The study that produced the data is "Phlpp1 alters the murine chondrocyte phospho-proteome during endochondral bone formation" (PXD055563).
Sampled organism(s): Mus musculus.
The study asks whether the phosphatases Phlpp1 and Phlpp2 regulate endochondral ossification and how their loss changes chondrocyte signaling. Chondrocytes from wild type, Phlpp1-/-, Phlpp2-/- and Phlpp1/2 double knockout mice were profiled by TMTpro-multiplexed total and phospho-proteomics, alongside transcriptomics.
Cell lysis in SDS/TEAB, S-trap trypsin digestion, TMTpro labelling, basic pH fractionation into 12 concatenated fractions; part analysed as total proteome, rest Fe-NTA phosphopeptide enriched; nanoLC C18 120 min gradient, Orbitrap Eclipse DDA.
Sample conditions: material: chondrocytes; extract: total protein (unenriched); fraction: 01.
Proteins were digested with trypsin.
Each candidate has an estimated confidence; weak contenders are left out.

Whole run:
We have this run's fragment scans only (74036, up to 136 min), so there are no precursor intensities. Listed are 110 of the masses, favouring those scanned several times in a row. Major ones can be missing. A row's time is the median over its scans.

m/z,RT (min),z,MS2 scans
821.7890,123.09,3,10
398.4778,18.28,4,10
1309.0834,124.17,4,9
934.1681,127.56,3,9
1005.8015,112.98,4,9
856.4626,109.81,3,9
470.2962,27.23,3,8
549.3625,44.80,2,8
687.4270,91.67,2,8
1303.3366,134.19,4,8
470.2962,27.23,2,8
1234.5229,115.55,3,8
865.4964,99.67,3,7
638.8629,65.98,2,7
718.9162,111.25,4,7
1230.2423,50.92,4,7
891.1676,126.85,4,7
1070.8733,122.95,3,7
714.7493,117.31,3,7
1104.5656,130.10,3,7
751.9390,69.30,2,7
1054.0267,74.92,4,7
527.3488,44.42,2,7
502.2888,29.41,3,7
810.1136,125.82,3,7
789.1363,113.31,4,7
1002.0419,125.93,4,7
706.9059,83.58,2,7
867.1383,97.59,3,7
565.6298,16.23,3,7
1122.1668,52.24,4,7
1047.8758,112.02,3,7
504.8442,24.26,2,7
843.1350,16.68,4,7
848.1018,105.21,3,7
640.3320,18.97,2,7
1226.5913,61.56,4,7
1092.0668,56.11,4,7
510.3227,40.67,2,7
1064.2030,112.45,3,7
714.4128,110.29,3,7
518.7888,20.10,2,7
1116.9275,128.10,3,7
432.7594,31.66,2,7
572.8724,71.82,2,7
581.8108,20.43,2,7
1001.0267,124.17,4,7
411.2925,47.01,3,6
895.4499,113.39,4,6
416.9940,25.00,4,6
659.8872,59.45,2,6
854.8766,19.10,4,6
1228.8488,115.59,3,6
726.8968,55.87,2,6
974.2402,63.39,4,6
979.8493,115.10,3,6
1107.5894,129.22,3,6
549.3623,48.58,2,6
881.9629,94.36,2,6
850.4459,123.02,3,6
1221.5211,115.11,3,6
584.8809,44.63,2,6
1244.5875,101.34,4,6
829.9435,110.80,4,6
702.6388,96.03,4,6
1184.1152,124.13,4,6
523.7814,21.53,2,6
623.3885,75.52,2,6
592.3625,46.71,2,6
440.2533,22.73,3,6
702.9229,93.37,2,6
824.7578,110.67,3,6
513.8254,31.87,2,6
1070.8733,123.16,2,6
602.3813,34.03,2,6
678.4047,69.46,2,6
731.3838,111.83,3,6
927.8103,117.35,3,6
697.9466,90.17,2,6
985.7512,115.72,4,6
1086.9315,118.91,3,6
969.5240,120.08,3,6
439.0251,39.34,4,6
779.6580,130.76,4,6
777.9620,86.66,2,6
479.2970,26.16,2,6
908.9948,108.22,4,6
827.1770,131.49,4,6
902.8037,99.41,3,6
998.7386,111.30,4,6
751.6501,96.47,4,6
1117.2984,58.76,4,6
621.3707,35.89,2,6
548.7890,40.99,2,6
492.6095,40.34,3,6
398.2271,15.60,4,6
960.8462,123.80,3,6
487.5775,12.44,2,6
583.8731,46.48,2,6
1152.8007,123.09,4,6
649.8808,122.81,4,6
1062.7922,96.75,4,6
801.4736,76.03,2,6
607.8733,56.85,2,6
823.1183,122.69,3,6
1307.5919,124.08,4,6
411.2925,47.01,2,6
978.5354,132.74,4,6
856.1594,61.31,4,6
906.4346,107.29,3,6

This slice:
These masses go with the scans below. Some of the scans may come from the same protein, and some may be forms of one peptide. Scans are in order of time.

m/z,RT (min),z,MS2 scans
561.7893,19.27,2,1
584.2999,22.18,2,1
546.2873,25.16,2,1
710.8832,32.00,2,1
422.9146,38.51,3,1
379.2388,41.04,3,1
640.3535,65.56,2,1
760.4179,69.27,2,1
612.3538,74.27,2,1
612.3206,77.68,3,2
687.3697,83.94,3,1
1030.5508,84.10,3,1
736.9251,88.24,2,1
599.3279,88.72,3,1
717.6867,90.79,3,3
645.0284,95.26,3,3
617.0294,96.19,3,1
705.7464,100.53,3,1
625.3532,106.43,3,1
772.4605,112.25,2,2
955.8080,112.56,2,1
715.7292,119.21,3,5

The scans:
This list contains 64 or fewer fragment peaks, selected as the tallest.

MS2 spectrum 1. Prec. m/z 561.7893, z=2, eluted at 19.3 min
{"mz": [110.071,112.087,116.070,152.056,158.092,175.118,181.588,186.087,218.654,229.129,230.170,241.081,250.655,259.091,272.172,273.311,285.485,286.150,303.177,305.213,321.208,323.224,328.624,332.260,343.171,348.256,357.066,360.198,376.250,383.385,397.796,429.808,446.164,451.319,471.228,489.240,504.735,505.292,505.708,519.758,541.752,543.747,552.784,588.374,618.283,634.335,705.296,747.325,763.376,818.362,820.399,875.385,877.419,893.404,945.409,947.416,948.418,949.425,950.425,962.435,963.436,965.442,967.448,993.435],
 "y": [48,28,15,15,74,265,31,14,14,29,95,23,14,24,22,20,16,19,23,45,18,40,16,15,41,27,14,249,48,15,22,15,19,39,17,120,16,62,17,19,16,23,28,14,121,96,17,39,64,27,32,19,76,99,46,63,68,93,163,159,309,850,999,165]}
Sequence: [TMTpro]-AEEEGGAR (confidence 99%)
Peaks accounted for: imm(R-NH3) (112.087); y1-NH3 (158.092); y1 (175.118); GGA internal (186.087); y2-NH3 (229.129); y3-NH3 (286.150); y3 (303.177); tag ion (305.213); y4-NH3 (343.171); a1 (348.256); y4 (360.198); b1 (376.250); y5-H2O (471.228); y5 (489.240); b2 (505.292); p-H2O 2+ (552.784); y6 (618.283); b3 (634.335); y7 (747.325); b4 (763.376); b5 (820.399); b6 (877.419)

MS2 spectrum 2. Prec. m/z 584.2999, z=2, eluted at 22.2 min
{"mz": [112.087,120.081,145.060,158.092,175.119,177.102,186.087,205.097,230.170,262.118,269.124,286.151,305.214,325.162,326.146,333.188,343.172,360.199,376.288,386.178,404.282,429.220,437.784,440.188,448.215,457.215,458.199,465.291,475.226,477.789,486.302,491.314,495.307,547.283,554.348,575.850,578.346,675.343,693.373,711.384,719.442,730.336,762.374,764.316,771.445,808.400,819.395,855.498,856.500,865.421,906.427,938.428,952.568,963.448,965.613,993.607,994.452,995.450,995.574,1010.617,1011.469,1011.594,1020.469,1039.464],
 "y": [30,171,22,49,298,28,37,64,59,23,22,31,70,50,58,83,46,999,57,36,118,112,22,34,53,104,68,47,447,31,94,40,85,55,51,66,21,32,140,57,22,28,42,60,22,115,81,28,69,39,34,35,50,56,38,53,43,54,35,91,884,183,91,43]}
Sequence: [TMTpro]-VSSDN[Deamidated]GQR (confidence 99%)
Peaks accounted for: imm(R-NH3) (112.087); y1-NH3 (158.092); y1 (175.119); GQ internal (186.087); y2-NH3 (286.151); tag ion (305.214); y3-NH3 (343.172); y3 (360.199); a1 (376.288); b1 (404.282); y4-H2O (457.215); y4-NH3 (458.199); y4 (475.226); b2 (491.314); b3 (578.346); b4 (693.373); y7 (764.316); b5 (808.400); b6 (865.421)

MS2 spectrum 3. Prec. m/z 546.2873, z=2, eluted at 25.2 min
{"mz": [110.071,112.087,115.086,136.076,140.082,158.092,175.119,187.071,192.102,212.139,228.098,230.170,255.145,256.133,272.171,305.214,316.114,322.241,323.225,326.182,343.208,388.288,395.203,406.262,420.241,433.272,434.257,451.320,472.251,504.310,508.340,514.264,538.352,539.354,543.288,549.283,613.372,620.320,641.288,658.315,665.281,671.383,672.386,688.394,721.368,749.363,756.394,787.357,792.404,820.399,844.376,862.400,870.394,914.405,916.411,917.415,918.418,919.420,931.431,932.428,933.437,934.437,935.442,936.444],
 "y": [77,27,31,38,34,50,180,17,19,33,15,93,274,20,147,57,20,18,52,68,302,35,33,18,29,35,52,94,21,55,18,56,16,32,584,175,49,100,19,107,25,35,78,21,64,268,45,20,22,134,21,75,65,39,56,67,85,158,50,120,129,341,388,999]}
Sequence: [TMTpro]-EDAEAPR (confidence 99%)
Peaks accounted for: imm(R-NH3) (112.087); y1-NH3 (158.092); y1 (175.119); y2-NH3 (255.145); y2 (272.171); tag ion (305.214); DAE internal (316.114); y3-NH3 (326.182); y3 (343.208); a1 (406.262); b1 (434.257); y4 (472.251); y5 (543.288); b2 (549.283); b3 (620.320); y6-NH3 (641.288); y6 (658.315); a4 (721.368); b4 (749.363); a5 (792.404); b5 (820.399)

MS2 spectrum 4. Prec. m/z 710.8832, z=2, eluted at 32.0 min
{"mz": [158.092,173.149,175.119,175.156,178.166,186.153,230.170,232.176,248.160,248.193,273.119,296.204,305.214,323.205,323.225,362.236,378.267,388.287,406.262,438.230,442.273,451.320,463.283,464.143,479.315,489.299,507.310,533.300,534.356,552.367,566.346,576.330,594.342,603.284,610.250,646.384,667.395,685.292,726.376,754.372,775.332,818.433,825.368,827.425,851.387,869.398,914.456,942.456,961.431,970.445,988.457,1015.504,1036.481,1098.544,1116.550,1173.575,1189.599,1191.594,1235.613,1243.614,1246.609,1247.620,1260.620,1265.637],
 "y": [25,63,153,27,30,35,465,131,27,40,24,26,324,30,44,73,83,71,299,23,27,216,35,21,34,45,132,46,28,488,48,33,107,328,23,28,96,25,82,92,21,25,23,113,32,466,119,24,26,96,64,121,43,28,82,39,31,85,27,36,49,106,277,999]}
Sequence: [TMTpro]-TTSC[Carbamidomethyl]DTK[TMTpro] (confidence 99%)
Peaks accounted for: tag ion (305.214); a1 (378.267); b1 (406.262); y1 (451.320); TSC[Carbamidomethyl]D internal (464.143); a2 (479.315); b2-H2O (489.299); b2 (507.310); y2-H2O (534.356); y2 (552.367); a3 (566.346); b3-H2O (576.330); b3 (594.342); y3 (667.395); a4 (726.376); b4 (754.372); y4 (827.425); b5-H2O (851.387); b5 (869.398); y5 (914.456); a6 (942.456); b6 (970.445); y6 (1015.504)

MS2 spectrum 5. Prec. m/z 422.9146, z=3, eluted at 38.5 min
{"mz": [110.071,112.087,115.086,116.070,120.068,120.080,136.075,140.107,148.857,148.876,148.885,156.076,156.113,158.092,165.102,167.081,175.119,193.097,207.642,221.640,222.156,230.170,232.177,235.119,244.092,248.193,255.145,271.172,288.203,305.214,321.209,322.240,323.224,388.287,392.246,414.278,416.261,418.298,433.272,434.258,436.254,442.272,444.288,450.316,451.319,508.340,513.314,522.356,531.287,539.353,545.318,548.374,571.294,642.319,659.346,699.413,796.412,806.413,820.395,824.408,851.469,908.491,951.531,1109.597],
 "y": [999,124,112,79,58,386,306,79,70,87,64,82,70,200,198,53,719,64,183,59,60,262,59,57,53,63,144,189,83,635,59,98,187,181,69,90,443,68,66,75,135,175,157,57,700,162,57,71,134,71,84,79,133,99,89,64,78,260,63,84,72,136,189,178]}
Sequence: [TMTpro]-RFQDGAIR (confidence 99%)
Peaks accounted for: imm(R-NH3) (112.087); imm(F) (120.080); y1-NH3 (158.092); y1 (175.119); DGA internal (244.092); y2 (288.203); tag ion (305.214); y4 (416.261); y5 (531.287); y6-NH3 (642.319); y6 (659.346); y7 (806.413); b4 (851.469); b5 (908.491)

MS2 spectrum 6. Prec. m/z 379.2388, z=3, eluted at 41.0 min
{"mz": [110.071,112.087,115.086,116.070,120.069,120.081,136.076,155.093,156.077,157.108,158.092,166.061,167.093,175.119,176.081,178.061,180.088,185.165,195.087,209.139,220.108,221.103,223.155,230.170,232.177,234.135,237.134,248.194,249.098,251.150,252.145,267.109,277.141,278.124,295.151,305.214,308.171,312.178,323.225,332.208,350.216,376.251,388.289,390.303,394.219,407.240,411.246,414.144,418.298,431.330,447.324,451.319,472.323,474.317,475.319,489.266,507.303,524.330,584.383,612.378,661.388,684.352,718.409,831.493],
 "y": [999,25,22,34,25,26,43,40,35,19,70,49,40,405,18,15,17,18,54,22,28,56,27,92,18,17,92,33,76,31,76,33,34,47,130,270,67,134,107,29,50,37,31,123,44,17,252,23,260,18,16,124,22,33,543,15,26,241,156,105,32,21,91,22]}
Sequence: [TMTpro]-LGHLVHR (confidence 99%)
Peaks accounted for: imm(H) (110.071); imm(R-NH3) (112.087); y1-H2O (157.108); y1-NH3 (158.092); GH-CO internal (167.093); y1 (175.119); GH internal (195.087); VH-CO internal (209.139); HL-CO internal (223.155); VH internal (237.134); HL internal (251.150); y2-NH3 (295.151); tag ion (305.214); GHL internal (308.171); y2 (312.178); HLV internal (350.216); a1 (390.303); y3-NH3 (394.219); GHLV internal (407.240); y3 (411.246); b1 (418.298); a2 (447.324); b2 (475.319); y4-NH3 (507.303); y4 (524.330); a3 (584.383); b3 (612.378); y5 (661.388); y6 (718.409)

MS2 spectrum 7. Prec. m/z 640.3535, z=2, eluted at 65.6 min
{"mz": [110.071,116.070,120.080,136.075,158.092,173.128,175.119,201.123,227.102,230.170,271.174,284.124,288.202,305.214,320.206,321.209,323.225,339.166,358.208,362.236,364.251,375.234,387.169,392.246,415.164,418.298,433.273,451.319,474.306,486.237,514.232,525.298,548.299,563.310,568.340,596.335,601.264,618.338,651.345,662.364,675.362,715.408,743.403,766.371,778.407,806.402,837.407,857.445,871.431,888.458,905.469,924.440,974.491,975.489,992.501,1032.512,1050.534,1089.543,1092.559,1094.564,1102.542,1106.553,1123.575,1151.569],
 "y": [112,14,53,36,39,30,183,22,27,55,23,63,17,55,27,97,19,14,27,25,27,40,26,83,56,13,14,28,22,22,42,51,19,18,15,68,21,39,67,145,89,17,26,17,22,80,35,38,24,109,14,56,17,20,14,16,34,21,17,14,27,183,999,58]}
Sequence: [TMTpro]-SPEGMVSLR (confidence 99%)
Peaks accounted for: y1-NH3 (158.092); y1 (175.119); y2-NH3 (271.174); PEG internal (284.124); y2 (288.202); tag ion (305.214); y3-NH3 (358.208); a1 (364.251); y3 (375.234); b1 (392.246); PEGM internal (415.164); y4 (474.306); PEGMV internal (514.232); PEGMVS internal (601.264); b3 (618.338); y6 (662.364); b4 (675.362); a5 (778.407); b5 (806.402); y8-NH3 (871.431); y8 (888.458); b6 (905.469); b7-H2O (974.491); b7-H2O M+1 (975.489); b7 (992.501)

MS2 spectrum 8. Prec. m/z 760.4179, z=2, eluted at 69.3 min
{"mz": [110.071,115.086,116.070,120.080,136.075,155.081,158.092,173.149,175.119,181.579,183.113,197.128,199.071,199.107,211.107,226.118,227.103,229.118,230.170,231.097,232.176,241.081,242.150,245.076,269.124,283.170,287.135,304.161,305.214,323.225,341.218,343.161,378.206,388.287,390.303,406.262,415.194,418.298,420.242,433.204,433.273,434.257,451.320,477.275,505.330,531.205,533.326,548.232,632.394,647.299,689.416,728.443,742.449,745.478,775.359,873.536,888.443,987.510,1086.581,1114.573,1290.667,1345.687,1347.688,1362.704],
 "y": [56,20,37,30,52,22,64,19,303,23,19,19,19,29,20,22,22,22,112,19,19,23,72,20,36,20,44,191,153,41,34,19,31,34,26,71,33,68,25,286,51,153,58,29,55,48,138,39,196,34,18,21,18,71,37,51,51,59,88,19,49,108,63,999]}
Sequence: [TMTpro]-EVVLQVDEER (confidence 99%)
Peaks accounted for: y1-NH3 (158.092); y1 (175.119); LQ internal (242.150); DE internal (245.076); y2-NH3 (287.135); y2 (304.161); tag ion (305.214); VLQ internal (341.218); QVD internal (343.161); a1 (406.262); y3-H2O (415.194); y3 (433.204); b1 (434.257); a2 (505.330); y4-NH3 (531.205); b2 (533.326); y4 (548.232); b3 (632.394); y5 (647.299); b4 (745.478); y6 (775.359); b5 (873.536); y7 (888.443); y8 (987.510); y9 (1086.581)

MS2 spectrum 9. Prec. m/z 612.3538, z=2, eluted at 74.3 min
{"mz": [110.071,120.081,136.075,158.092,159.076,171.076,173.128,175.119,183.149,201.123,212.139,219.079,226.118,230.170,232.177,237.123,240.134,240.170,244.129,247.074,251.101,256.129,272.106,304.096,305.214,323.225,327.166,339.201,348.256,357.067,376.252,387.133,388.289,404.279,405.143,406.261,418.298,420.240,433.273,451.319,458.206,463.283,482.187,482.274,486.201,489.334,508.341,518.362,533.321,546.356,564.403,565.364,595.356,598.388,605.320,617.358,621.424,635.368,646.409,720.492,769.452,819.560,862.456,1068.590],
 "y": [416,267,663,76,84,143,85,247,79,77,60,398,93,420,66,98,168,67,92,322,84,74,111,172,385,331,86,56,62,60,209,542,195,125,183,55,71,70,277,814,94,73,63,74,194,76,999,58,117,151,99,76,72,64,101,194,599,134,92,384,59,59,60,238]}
Sequence: DMGTVVLGK[TMTpro] (confidence 99%)
Peaks accounted for: a2 (219.079); b2 (247.074); b3 (304.096); tag ion (305.214); b4-H2O (387.133); b4 (405.143); y1 (451.319); b5-H2O (486.201); y2 (508.341); y3 (621.424); y4 (720.492); y5 (819.560)

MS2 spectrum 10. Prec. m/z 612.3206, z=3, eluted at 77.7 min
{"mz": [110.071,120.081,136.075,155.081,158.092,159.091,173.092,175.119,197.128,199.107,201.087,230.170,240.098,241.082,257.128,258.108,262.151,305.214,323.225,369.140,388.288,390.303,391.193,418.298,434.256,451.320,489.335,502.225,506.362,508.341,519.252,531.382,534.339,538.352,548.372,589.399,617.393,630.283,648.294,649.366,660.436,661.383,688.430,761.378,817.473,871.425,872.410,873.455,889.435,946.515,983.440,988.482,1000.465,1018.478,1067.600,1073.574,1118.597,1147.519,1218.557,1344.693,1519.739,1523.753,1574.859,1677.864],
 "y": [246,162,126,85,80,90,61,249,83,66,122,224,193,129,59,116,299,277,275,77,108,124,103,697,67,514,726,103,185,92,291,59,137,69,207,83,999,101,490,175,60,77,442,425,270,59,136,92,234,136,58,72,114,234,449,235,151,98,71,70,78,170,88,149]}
Sequence: [TMTpro]-LAQAEEQLEQESR (confidence 99%)
Peaks accounted for: y1-NH3 (158.092); AE-CO internal (173.092); y1 (175.119); AE internal (201.087); EQ-H2O internal (240.098); EQ internal (258.108); y2 (262.151); tag ion (305.214); a1 (390.303); y3 (391.193); b1 (418.298); b2 (489.335); y4-NH3 (502.225); y4 (519.252); a3 (589.399); b3 (617.393); y5-H2O (630.283); y5 (648.294); a4 (660.436); b4 (688.430); y6 (761.378); b5 (817.473); y7-H2O (871.425); y7-NH3 (872.410); y7 (889.435); b6 (946.515); y8-H2O (1000.465); y8 (1018.478); y9 (1147.519); y10 (1218.557)

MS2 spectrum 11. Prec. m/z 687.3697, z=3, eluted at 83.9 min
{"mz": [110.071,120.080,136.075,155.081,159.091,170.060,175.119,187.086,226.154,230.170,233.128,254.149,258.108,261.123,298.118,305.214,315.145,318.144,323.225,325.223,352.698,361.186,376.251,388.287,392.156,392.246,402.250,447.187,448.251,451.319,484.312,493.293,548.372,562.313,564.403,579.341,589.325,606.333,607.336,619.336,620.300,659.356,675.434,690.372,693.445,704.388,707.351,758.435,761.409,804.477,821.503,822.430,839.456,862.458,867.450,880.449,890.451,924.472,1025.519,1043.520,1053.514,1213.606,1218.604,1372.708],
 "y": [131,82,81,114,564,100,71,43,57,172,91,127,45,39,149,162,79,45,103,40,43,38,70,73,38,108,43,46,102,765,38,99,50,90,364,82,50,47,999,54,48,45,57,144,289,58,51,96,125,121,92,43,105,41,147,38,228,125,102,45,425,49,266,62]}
Sequence: [TMTpro]-STNPYGEWQEIK[TMTpro] (confidence 99%)
Peaks accounted for: imm(Y) (136.075); imm(W) (159.091); PY-CO internal (233.128); QE internal (258.108); PY internal (261.123); tag ion (305.214); WQ internal (315.145); PYG internal (318.144); b1 (392.246); y4-H2O 2+ (402.250); PYGE internal (447.187); y1 (451.319); b2 (493.293); y2 (564.403); a3 (579.341); b3-H2O (589.325); b3 (607.336); y3-H2O (675.434); y3 (693.445); b4 (704.388); y4-NH3 (804.477); y4 (821.503); a5 (839.456); b5 (867.450); b6 (924.472); a7 (1025.519); b7 (1053.514)

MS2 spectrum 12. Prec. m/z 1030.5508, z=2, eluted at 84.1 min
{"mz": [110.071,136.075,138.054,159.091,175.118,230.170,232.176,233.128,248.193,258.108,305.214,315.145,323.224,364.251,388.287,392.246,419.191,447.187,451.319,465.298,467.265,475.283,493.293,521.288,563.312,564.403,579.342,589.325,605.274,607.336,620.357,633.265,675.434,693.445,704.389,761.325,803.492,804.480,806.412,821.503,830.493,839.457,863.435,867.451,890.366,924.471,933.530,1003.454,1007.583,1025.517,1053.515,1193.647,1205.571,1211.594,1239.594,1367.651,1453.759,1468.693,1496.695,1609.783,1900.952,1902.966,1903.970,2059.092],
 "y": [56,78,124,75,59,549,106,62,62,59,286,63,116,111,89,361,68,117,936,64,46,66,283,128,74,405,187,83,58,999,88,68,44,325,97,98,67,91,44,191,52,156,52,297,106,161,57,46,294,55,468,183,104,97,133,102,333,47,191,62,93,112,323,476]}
The same neutral mass as scan 11, at another charge and at about the same time. Shared peaks include scan 11's b4, b5, b6, b7, y1, y2, y3 and y4.
Sequence: [TMTpro]-STNPYGEWQEIK[TMTpro] (confidence 99%)
Peaks accounted for: imm(Y) (136.075); imm(W) (159.091); QE internal (258.108); tag ion (305.214); WQ internal (315.145); a1 (364.251); b1 (392.246); PYGE internal (447.187); y1 (451.319); a2 (465.298); b2-H2O (475.283); b2 (493.293); y2 (564.403); a3 (579.342); b3-H2O (589.325); b3 (607.336); PYGEW internal (633.265); y3-H2O (675.434); y3 (693.445); b4 (704.389); PYGEWQ internal (761.325); y4-H2O (803.492); y4-NH3 (804.480); y4 (821.503); a5 (839.457); b5 (867.451); b6 (924.471); y5 (1007.583); a7 (1025.517); b7 (1053.515); y7 (1193.647); a8 (1211.594); b8 (1239.594); b9 (1367.651); y9 (1453.759); a10 (1468.693); b10 (1496.695); b11 (1609.783)

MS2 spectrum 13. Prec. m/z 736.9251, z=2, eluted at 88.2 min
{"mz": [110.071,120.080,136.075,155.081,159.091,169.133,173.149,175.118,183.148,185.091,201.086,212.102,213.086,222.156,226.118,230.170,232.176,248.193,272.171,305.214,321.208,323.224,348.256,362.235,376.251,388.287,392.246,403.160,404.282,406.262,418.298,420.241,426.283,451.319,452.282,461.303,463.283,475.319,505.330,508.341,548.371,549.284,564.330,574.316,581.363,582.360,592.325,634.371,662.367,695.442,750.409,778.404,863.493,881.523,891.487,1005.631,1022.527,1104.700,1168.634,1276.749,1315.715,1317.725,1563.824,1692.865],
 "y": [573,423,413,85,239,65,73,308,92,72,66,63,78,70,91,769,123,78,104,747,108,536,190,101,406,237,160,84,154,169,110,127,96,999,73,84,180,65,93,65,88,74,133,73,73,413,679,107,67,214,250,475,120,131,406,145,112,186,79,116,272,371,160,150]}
Sequence: [TMTpro]-ASEWLMK[TMTpro] (confidence 99%)
Peaks accounted for: imm(W) (159.091); tag ion (305.214); a1 (348.256); b1 (376.251); SEW internal (403.160); y1 (451.319); b2 (463.283); a3 (564.330); b3-H2O (574.316); y2 (582.360); b3 (592.325); y3 (695.442); a4 (750.409); b4 (778.404); a5 (863.493); y4 (881.523); b5 (891.487); b6 (1022.527)

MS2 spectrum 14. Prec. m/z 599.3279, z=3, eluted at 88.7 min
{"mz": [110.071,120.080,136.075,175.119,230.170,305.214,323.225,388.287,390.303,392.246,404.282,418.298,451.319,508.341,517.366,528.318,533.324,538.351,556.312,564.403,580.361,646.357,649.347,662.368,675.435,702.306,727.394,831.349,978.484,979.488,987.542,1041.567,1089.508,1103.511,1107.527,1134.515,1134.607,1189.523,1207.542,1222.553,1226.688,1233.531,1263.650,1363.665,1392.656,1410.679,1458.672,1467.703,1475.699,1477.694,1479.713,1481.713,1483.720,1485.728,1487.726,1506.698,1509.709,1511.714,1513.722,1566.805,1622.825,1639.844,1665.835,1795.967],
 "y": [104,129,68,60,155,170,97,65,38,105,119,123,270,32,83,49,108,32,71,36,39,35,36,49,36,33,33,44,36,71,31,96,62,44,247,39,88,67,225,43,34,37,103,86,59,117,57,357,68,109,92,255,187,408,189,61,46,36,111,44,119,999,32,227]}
Sequence: [TMTpro]-LDEFGEQLSK[TMTpro] with a sodium ion in place of a proton (+21.982 Da) (unlocalised) (confidence 40%) / something else (confidence 60%)
Peaks accounted for: imm(F) (120.080); tag ion (305.214); a1 (390.303); b1 (418.298); y1 (451.319); b2 (533.324); y2 (538.351); b3 (662.368); y6 (987.542); y7 (1134.607); y8 (1263.650); p (1795.967)

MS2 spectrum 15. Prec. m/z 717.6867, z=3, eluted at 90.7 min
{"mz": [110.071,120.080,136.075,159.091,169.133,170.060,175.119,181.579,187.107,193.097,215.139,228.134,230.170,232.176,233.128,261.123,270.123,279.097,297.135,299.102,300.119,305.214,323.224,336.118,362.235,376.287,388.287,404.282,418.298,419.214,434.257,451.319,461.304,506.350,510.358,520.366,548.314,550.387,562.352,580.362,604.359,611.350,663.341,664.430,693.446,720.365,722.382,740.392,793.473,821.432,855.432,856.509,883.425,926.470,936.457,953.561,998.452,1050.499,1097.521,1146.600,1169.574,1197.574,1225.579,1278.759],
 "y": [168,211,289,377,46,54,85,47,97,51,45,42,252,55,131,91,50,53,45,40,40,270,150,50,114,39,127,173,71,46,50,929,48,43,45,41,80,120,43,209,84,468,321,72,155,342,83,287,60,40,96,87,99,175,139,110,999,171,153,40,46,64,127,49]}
Sequence: [TMTpro]-GWDGYDVQWEC[Carbamidomethyl]K[TMTpro] (confidence 99%)
Peaks accounted for: imm(Y) (136.075); imm(W) (159.091); VQ internal (228.134); YD internal (279.097); tag ion (305.214); DGY internal (336.118); b1 (362.235); y1 (451.319); b2 (548.314); y2 (611.350); b3 (663.341); b4 (720.365); y3-H2O (722.382); y3 (740.392); a5 (855.432); b5 (883.425); y4 (926.470); b6 (998.452); b7 (1097.521); b8 (1225.579)

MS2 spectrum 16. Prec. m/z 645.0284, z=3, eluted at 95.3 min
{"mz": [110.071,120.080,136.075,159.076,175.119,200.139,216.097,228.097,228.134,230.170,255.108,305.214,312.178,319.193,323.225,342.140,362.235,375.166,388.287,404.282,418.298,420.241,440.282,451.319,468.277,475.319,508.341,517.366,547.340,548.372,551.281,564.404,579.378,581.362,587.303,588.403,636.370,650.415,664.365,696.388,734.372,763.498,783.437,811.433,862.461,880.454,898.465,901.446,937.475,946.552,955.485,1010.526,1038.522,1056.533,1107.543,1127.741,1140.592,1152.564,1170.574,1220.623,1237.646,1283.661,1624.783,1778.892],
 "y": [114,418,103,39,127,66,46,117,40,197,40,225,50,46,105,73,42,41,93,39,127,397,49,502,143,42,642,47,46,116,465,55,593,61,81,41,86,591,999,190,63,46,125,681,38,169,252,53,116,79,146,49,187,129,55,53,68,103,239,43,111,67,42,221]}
Sequence: [TMTpro]-N[Deamidated]MLFSGTNIAAGK[TMTpro] (confidence 99%)
Peaks accounted for: imm(F) (120.080); GT internal (159.076); NI-CO internal (200.139); TN internal (216.097); NI internal (228.134); tag ion (305.214); b1 (420.241); y1 (451.319); y2 (508.341); b2 (551.281); y3 (579.378); a3 (636.370); y4 (650.415); b3 (664.365); y5 (763.498); a4 (783.437); b4 (811.433); b5-H2O (880.454); b5 (898.465); b6-H2O (937.475); b6 (955.485); b7-H2O (1038.522); b7 (1056.533); b8-H2O (1152.564); b8 (1170.574); b9 (1283.661)

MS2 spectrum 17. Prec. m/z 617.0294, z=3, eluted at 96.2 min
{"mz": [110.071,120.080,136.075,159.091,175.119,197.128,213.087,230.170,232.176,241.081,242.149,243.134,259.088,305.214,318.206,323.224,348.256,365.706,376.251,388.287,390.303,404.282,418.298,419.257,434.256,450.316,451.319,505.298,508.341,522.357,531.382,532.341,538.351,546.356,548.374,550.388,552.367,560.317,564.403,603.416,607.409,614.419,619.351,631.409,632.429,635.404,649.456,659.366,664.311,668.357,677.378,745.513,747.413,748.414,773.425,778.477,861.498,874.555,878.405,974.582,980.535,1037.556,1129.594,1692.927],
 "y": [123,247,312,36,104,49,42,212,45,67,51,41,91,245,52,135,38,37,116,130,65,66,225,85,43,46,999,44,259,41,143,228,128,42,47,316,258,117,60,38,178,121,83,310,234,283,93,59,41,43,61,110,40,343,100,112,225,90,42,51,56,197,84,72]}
Sequence: [TMTpro]-NLVFSDGYVVK[TMTpro] (confidence 99%)
Peaks accounted for: imm(F) (120.080); imm(Y) (136.075); tag ion (305.214); b1 (419.257); y1 (451.319); b2 (532.341); y2 (550.388); a3 (603.416); b3 (631.409); y3-NH3 (632.429); y3 (649.456); y9 2+ (659.366); b4 (778.477); b6 (980.535); b7 (1037.556)

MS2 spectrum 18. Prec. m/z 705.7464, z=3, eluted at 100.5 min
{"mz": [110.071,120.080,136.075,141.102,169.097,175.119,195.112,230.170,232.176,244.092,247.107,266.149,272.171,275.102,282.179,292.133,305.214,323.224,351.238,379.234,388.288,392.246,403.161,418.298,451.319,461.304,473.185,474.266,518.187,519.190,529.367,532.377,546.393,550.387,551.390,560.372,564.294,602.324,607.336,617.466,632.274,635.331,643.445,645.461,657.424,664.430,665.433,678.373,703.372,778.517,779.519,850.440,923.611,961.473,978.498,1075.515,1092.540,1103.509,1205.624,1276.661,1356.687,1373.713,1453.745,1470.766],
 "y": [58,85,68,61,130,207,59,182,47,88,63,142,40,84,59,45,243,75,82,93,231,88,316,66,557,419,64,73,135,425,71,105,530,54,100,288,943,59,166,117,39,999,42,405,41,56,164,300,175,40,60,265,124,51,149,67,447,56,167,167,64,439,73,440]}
Sequence: LK[TMTpro]VPPAINQFTQALDR (confidence 99%)
Peaks accounted for: imm(F) (120.080); y1 (175.119); PPA internal (266.149); PAI internal (282.179); tag ion (305.214); PPAI internal (379.234); y4 (474.266); b2-NH3 (529.367); b2 (546.393); y5 (602.324); a3 (617.466); b3 (645.461); y6 (703.372); y7 (850.440); y8-NH3 (961.473); y8 (978.498); y9-NH3 (1075.515); y9 (1092.540); y10 (1205.624); y11 (1276.661); y12-NH3 (1356.687); y12 (1373.713); y13-NH3 (1453.745); y13 (1470.766)

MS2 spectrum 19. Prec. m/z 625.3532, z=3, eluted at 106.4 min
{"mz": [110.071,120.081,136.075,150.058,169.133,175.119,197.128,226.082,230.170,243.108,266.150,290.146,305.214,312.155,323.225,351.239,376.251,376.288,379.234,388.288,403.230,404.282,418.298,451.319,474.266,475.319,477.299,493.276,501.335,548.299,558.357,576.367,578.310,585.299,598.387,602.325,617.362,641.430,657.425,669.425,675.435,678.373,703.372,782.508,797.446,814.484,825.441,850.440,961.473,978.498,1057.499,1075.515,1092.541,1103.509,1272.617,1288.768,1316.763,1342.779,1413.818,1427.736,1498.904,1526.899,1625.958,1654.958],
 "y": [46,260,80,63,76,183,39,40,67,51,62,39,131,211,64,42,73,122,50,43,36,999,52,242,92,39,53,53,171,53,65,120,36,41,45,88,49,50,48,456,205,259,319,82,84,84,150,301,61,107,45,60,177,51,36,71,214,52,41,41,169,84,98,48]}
Relative to scan 18, the neutral mass is about 241.18 Da lighter. Recurring here: that scan's y1, y4, y5, y6, y7, y8 and y9. Shifted by that mass: scan 18's b3 to 404.282 (b1 here).
Sequence: [TMTpro]-VPPAINQFTQALDR (confidence 99%)
Peaks accounted for: imm(F) (120.081); y1 (175.119); NQ internal (243.108); PPA internal (266.150); y2 (290.146); tag ion (305.214); a1 (376.288); PPAI internal (379.234); y3 (403.230); b1 (404.282); y4 (474.266); PPAIN internal (493.276); b2 (501.335); y5-NH3 (585.299); b3 (598.387); y5 (602.325); a4 (641.430); b4 (669.425); y6 (703.372); b5 (782.508); y7 (850.440); y8-NH3 (961.473); y8 (978.498); y9-NH3 (1075.515); y9 (1092.541)

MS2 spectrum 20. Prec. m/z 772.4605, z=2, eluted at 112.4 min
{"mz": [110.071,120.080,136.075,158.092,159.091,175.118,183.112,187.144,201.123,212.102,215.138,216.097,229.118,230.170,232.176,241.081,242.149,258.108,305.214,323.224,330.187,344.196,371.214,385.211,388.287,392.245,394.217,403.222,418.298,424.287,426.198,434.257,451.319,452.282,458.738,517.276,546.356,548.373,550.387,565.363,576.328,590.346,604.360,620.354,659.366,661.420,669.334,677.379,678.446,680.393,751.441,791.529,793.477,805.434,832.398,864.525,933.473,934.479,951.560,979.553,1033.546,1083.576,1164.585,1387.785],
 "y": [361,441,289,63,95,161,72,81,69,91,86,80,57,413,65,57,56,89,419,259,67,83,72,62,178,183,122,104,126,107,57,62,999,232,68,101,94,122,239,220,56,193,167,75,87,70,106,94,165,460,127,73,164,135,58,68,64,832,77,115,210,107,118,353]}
Sequence: [TMTpro]-FLDLWNK[TMTpro] (confidence 99%)
Peaks accounted for: imm(F) (120.080); imm(W) (159.091); tag ion (305.214); a1 (424.287); y1 (451.319); b1 (452.282); b2 (565.363); b3 (680.393); y3 (751.441); b4 (793.477); y4 (864.525); a5 (951.560); b5 (979.553)
Another precursor seems to contribute: [TMTpro]-SPTSQEVMFLTIQVK[TMTpro], 3+, precursor 772.78. Ions: y2 (550.387); b3 (590.346); b4 (677.379); y3 (678.446); y4 (791.529); b5 (805.434); b6 (934.479); b7 (1033.546); b8 (1164.585)

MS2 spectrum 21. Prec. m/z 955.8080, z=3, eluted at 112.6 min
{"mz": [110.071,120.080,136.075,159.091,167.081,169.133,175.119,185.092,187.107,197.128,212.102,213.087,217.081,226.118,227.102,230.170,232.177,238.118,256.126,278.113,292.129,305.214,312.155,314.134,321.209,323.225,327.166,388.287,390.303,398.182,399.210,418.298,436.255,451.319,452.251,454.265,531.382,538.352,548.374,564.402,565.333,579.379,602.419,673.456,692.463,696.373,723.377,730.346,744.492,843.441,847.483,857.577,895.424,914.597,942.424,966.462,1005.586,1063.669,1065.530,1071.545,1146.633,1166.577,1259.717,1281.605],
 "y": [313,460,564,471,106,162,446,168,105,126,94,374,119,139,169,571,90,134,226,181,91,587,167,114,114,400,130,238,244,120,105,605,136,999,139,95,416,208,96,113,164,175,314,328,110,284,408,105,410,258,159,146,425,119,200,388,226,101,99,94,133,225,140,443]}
Sequence: [TMTpro]-M[Oxidation]IMFLDELGNVPELPDTTEHSR at M+1 (confidence 80%) / something else (confidence 20%)
Peaks accounted for: imm(H) (110.071); imm(F) (120.080); y1 (175.119); tag ion (305.214); y3 (399.210); b1 (452.251); b2 (565.333); b3 (696.373); y6 (730.346); b4 (843.441); y8 (942.424); b6 (1071.545); y11 (1281.605)

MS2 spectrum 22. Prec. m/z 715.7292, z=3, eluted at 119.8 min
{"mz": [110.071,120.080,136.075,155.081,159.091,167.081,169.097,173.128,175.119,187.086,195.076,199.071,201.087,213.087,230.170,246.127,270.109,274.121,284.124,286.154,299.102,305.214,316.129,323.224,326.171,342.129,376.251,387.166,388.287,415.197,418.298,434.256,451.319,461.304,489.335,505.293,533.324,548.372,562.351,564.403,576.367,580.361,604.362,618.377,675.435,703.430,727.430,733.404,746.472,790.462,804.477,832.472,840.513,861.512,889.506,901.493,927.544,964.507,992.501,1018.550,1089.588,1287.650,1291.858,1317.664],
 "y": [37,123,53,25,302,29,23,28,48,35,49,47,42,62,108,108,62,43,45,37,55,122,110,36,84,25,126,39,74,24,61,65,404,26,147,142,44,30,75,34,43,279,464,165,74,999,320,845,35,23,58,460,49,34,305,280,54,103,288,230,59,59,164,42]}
Sequence: [TMTpro]-EAVVWEAESLFEK[TMTpro] (confidence 99%)
Peaks accounted for: imm(F) (120.080); imm(W) (159.091); EA internal (201.087); VW internal (286.154); tag ion (305.214); WE internal (316.129); WEA internal (387.166); VWE internal (415.197); b1 (434.256); y1 (451.319); b2 (505.293); y2-H2O (562.351); a3 (576.367); y2 (580.361); b3 (604.362); a4 (675.435); b4 (703.430); y3 (727.430); y4 (840.513); a5 (861.512); b5 (889.506); y5 (927.544); b6 (1018.550); b7 (1089.588); b9-H2O (1287.650)

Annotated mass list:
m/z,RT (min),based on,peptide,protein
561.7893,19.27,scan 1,[TMTpro]-AEEEGGAR,Myh14
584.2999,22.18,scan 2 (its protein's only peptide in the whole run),[TMTpro]-VSSDN[Deamidated]GQR,Sgms1 (rests on one peptide)
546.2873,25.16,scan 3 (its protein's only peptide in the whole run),[TMTpro]-EDAEAPR,Clmp (rests on one peptide)
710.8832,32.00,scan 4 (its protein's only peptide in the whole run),[TMTpro]-TTSC[Carbamidomethyl]DTK[TMTpro],Mrc2 (rests on one peptide)
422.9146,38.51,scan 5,[TMTpro]-RFQDGAIR,Nol6
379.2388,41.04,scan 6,[TMTpro]-LGHLVHR,Rpl7a
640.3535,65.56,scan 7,[TMTpro]-SPEGMVSLR,Nol6
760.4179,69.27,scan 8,[TMTpro]-EVVLQVDEER,Myh14
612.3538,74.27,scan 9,DMGTVVLGK[TMTpro],Gspt1 (or a close relative)
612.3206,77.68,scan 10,[TMTpro]-LAQAEEQLEQESR,Myh14
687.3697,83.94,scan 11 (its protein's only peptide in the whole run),[TMTpro]-STNPYGEWQEIK[TMTpro],Wbp4 (rests on one peptide)
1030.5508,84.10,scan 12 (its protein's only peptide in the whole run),[TMTpro]-STNPYGEWQEIK[TMTpro],Wbp4 (rests on one peptide)
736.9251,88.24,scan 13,[TMTpro]-ASEWLMK[TMTpro],Myh14
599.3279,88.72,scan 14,"[TMTpro]-LDEFGEQLSK[TMTpro], carrying a sodium ion in place of a proton (+21.982 Da) at an undetermined site (only a guess)","Atp2a2 (or a close relative), if the peptide is right"
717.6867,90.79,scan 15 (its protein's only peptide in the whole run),[TMTpro]-GWDGYDVQWEC[Carbamidomethyl]K[TMTpro],Saraf (rests on one peptide)
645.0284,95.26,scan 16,[TMTpro]-N[Deamidated]MLFSGTNIAAGK[TMTpro],Atp2a2 (or a close relative)
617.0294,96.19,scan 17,[TMTpro]-NLVFSDGYVVK[TMTpro],Rps6ka1
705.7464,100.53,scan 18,LK[TMTpro]VPPAINQFTQALDR,Rpl7a
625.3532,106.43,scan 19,[TMTpro]-VPPAINQFTQALDR,Rpl7a
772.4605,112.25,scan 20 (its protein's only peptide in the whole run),[TMTpro]-FLDLWNK[TMTpro],Dcun1d1 (rests on one peptide)
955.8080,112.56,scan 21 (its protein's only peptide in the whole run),[TMTpro]-M[Oxidation]IMFLDELGNVPELPDTTEHSR at M+1 (uncertain),"Rasa1, if the peptide is right (rests on one peptide)"
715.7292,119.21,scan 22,[TMTpro]-EAVVWEAESLFEK[TMTpro],Nol6

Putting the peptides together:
- Scans 1, 8, 10 and 13: 4 peptides of Myosin-14 (Myh14, Q6URW6). These scans cover residues 611-617, 1120-1127, 1844-1856 and 1874-1883 of its 2000 residues.
- Scans 5, 7 and 22: 3 peptides of Nucleolar protein 6 (Nol6, Q8R5K4). These scans cover residues 597-617 and 817-825 of its 1152 residues.
- Scans 6, 18 and 19: 3 peptides of Large ribosomal subunit protein eL8 (Rpl7a, P12970). These scans cover residues 74-89 and 190-196 of its 266 residues.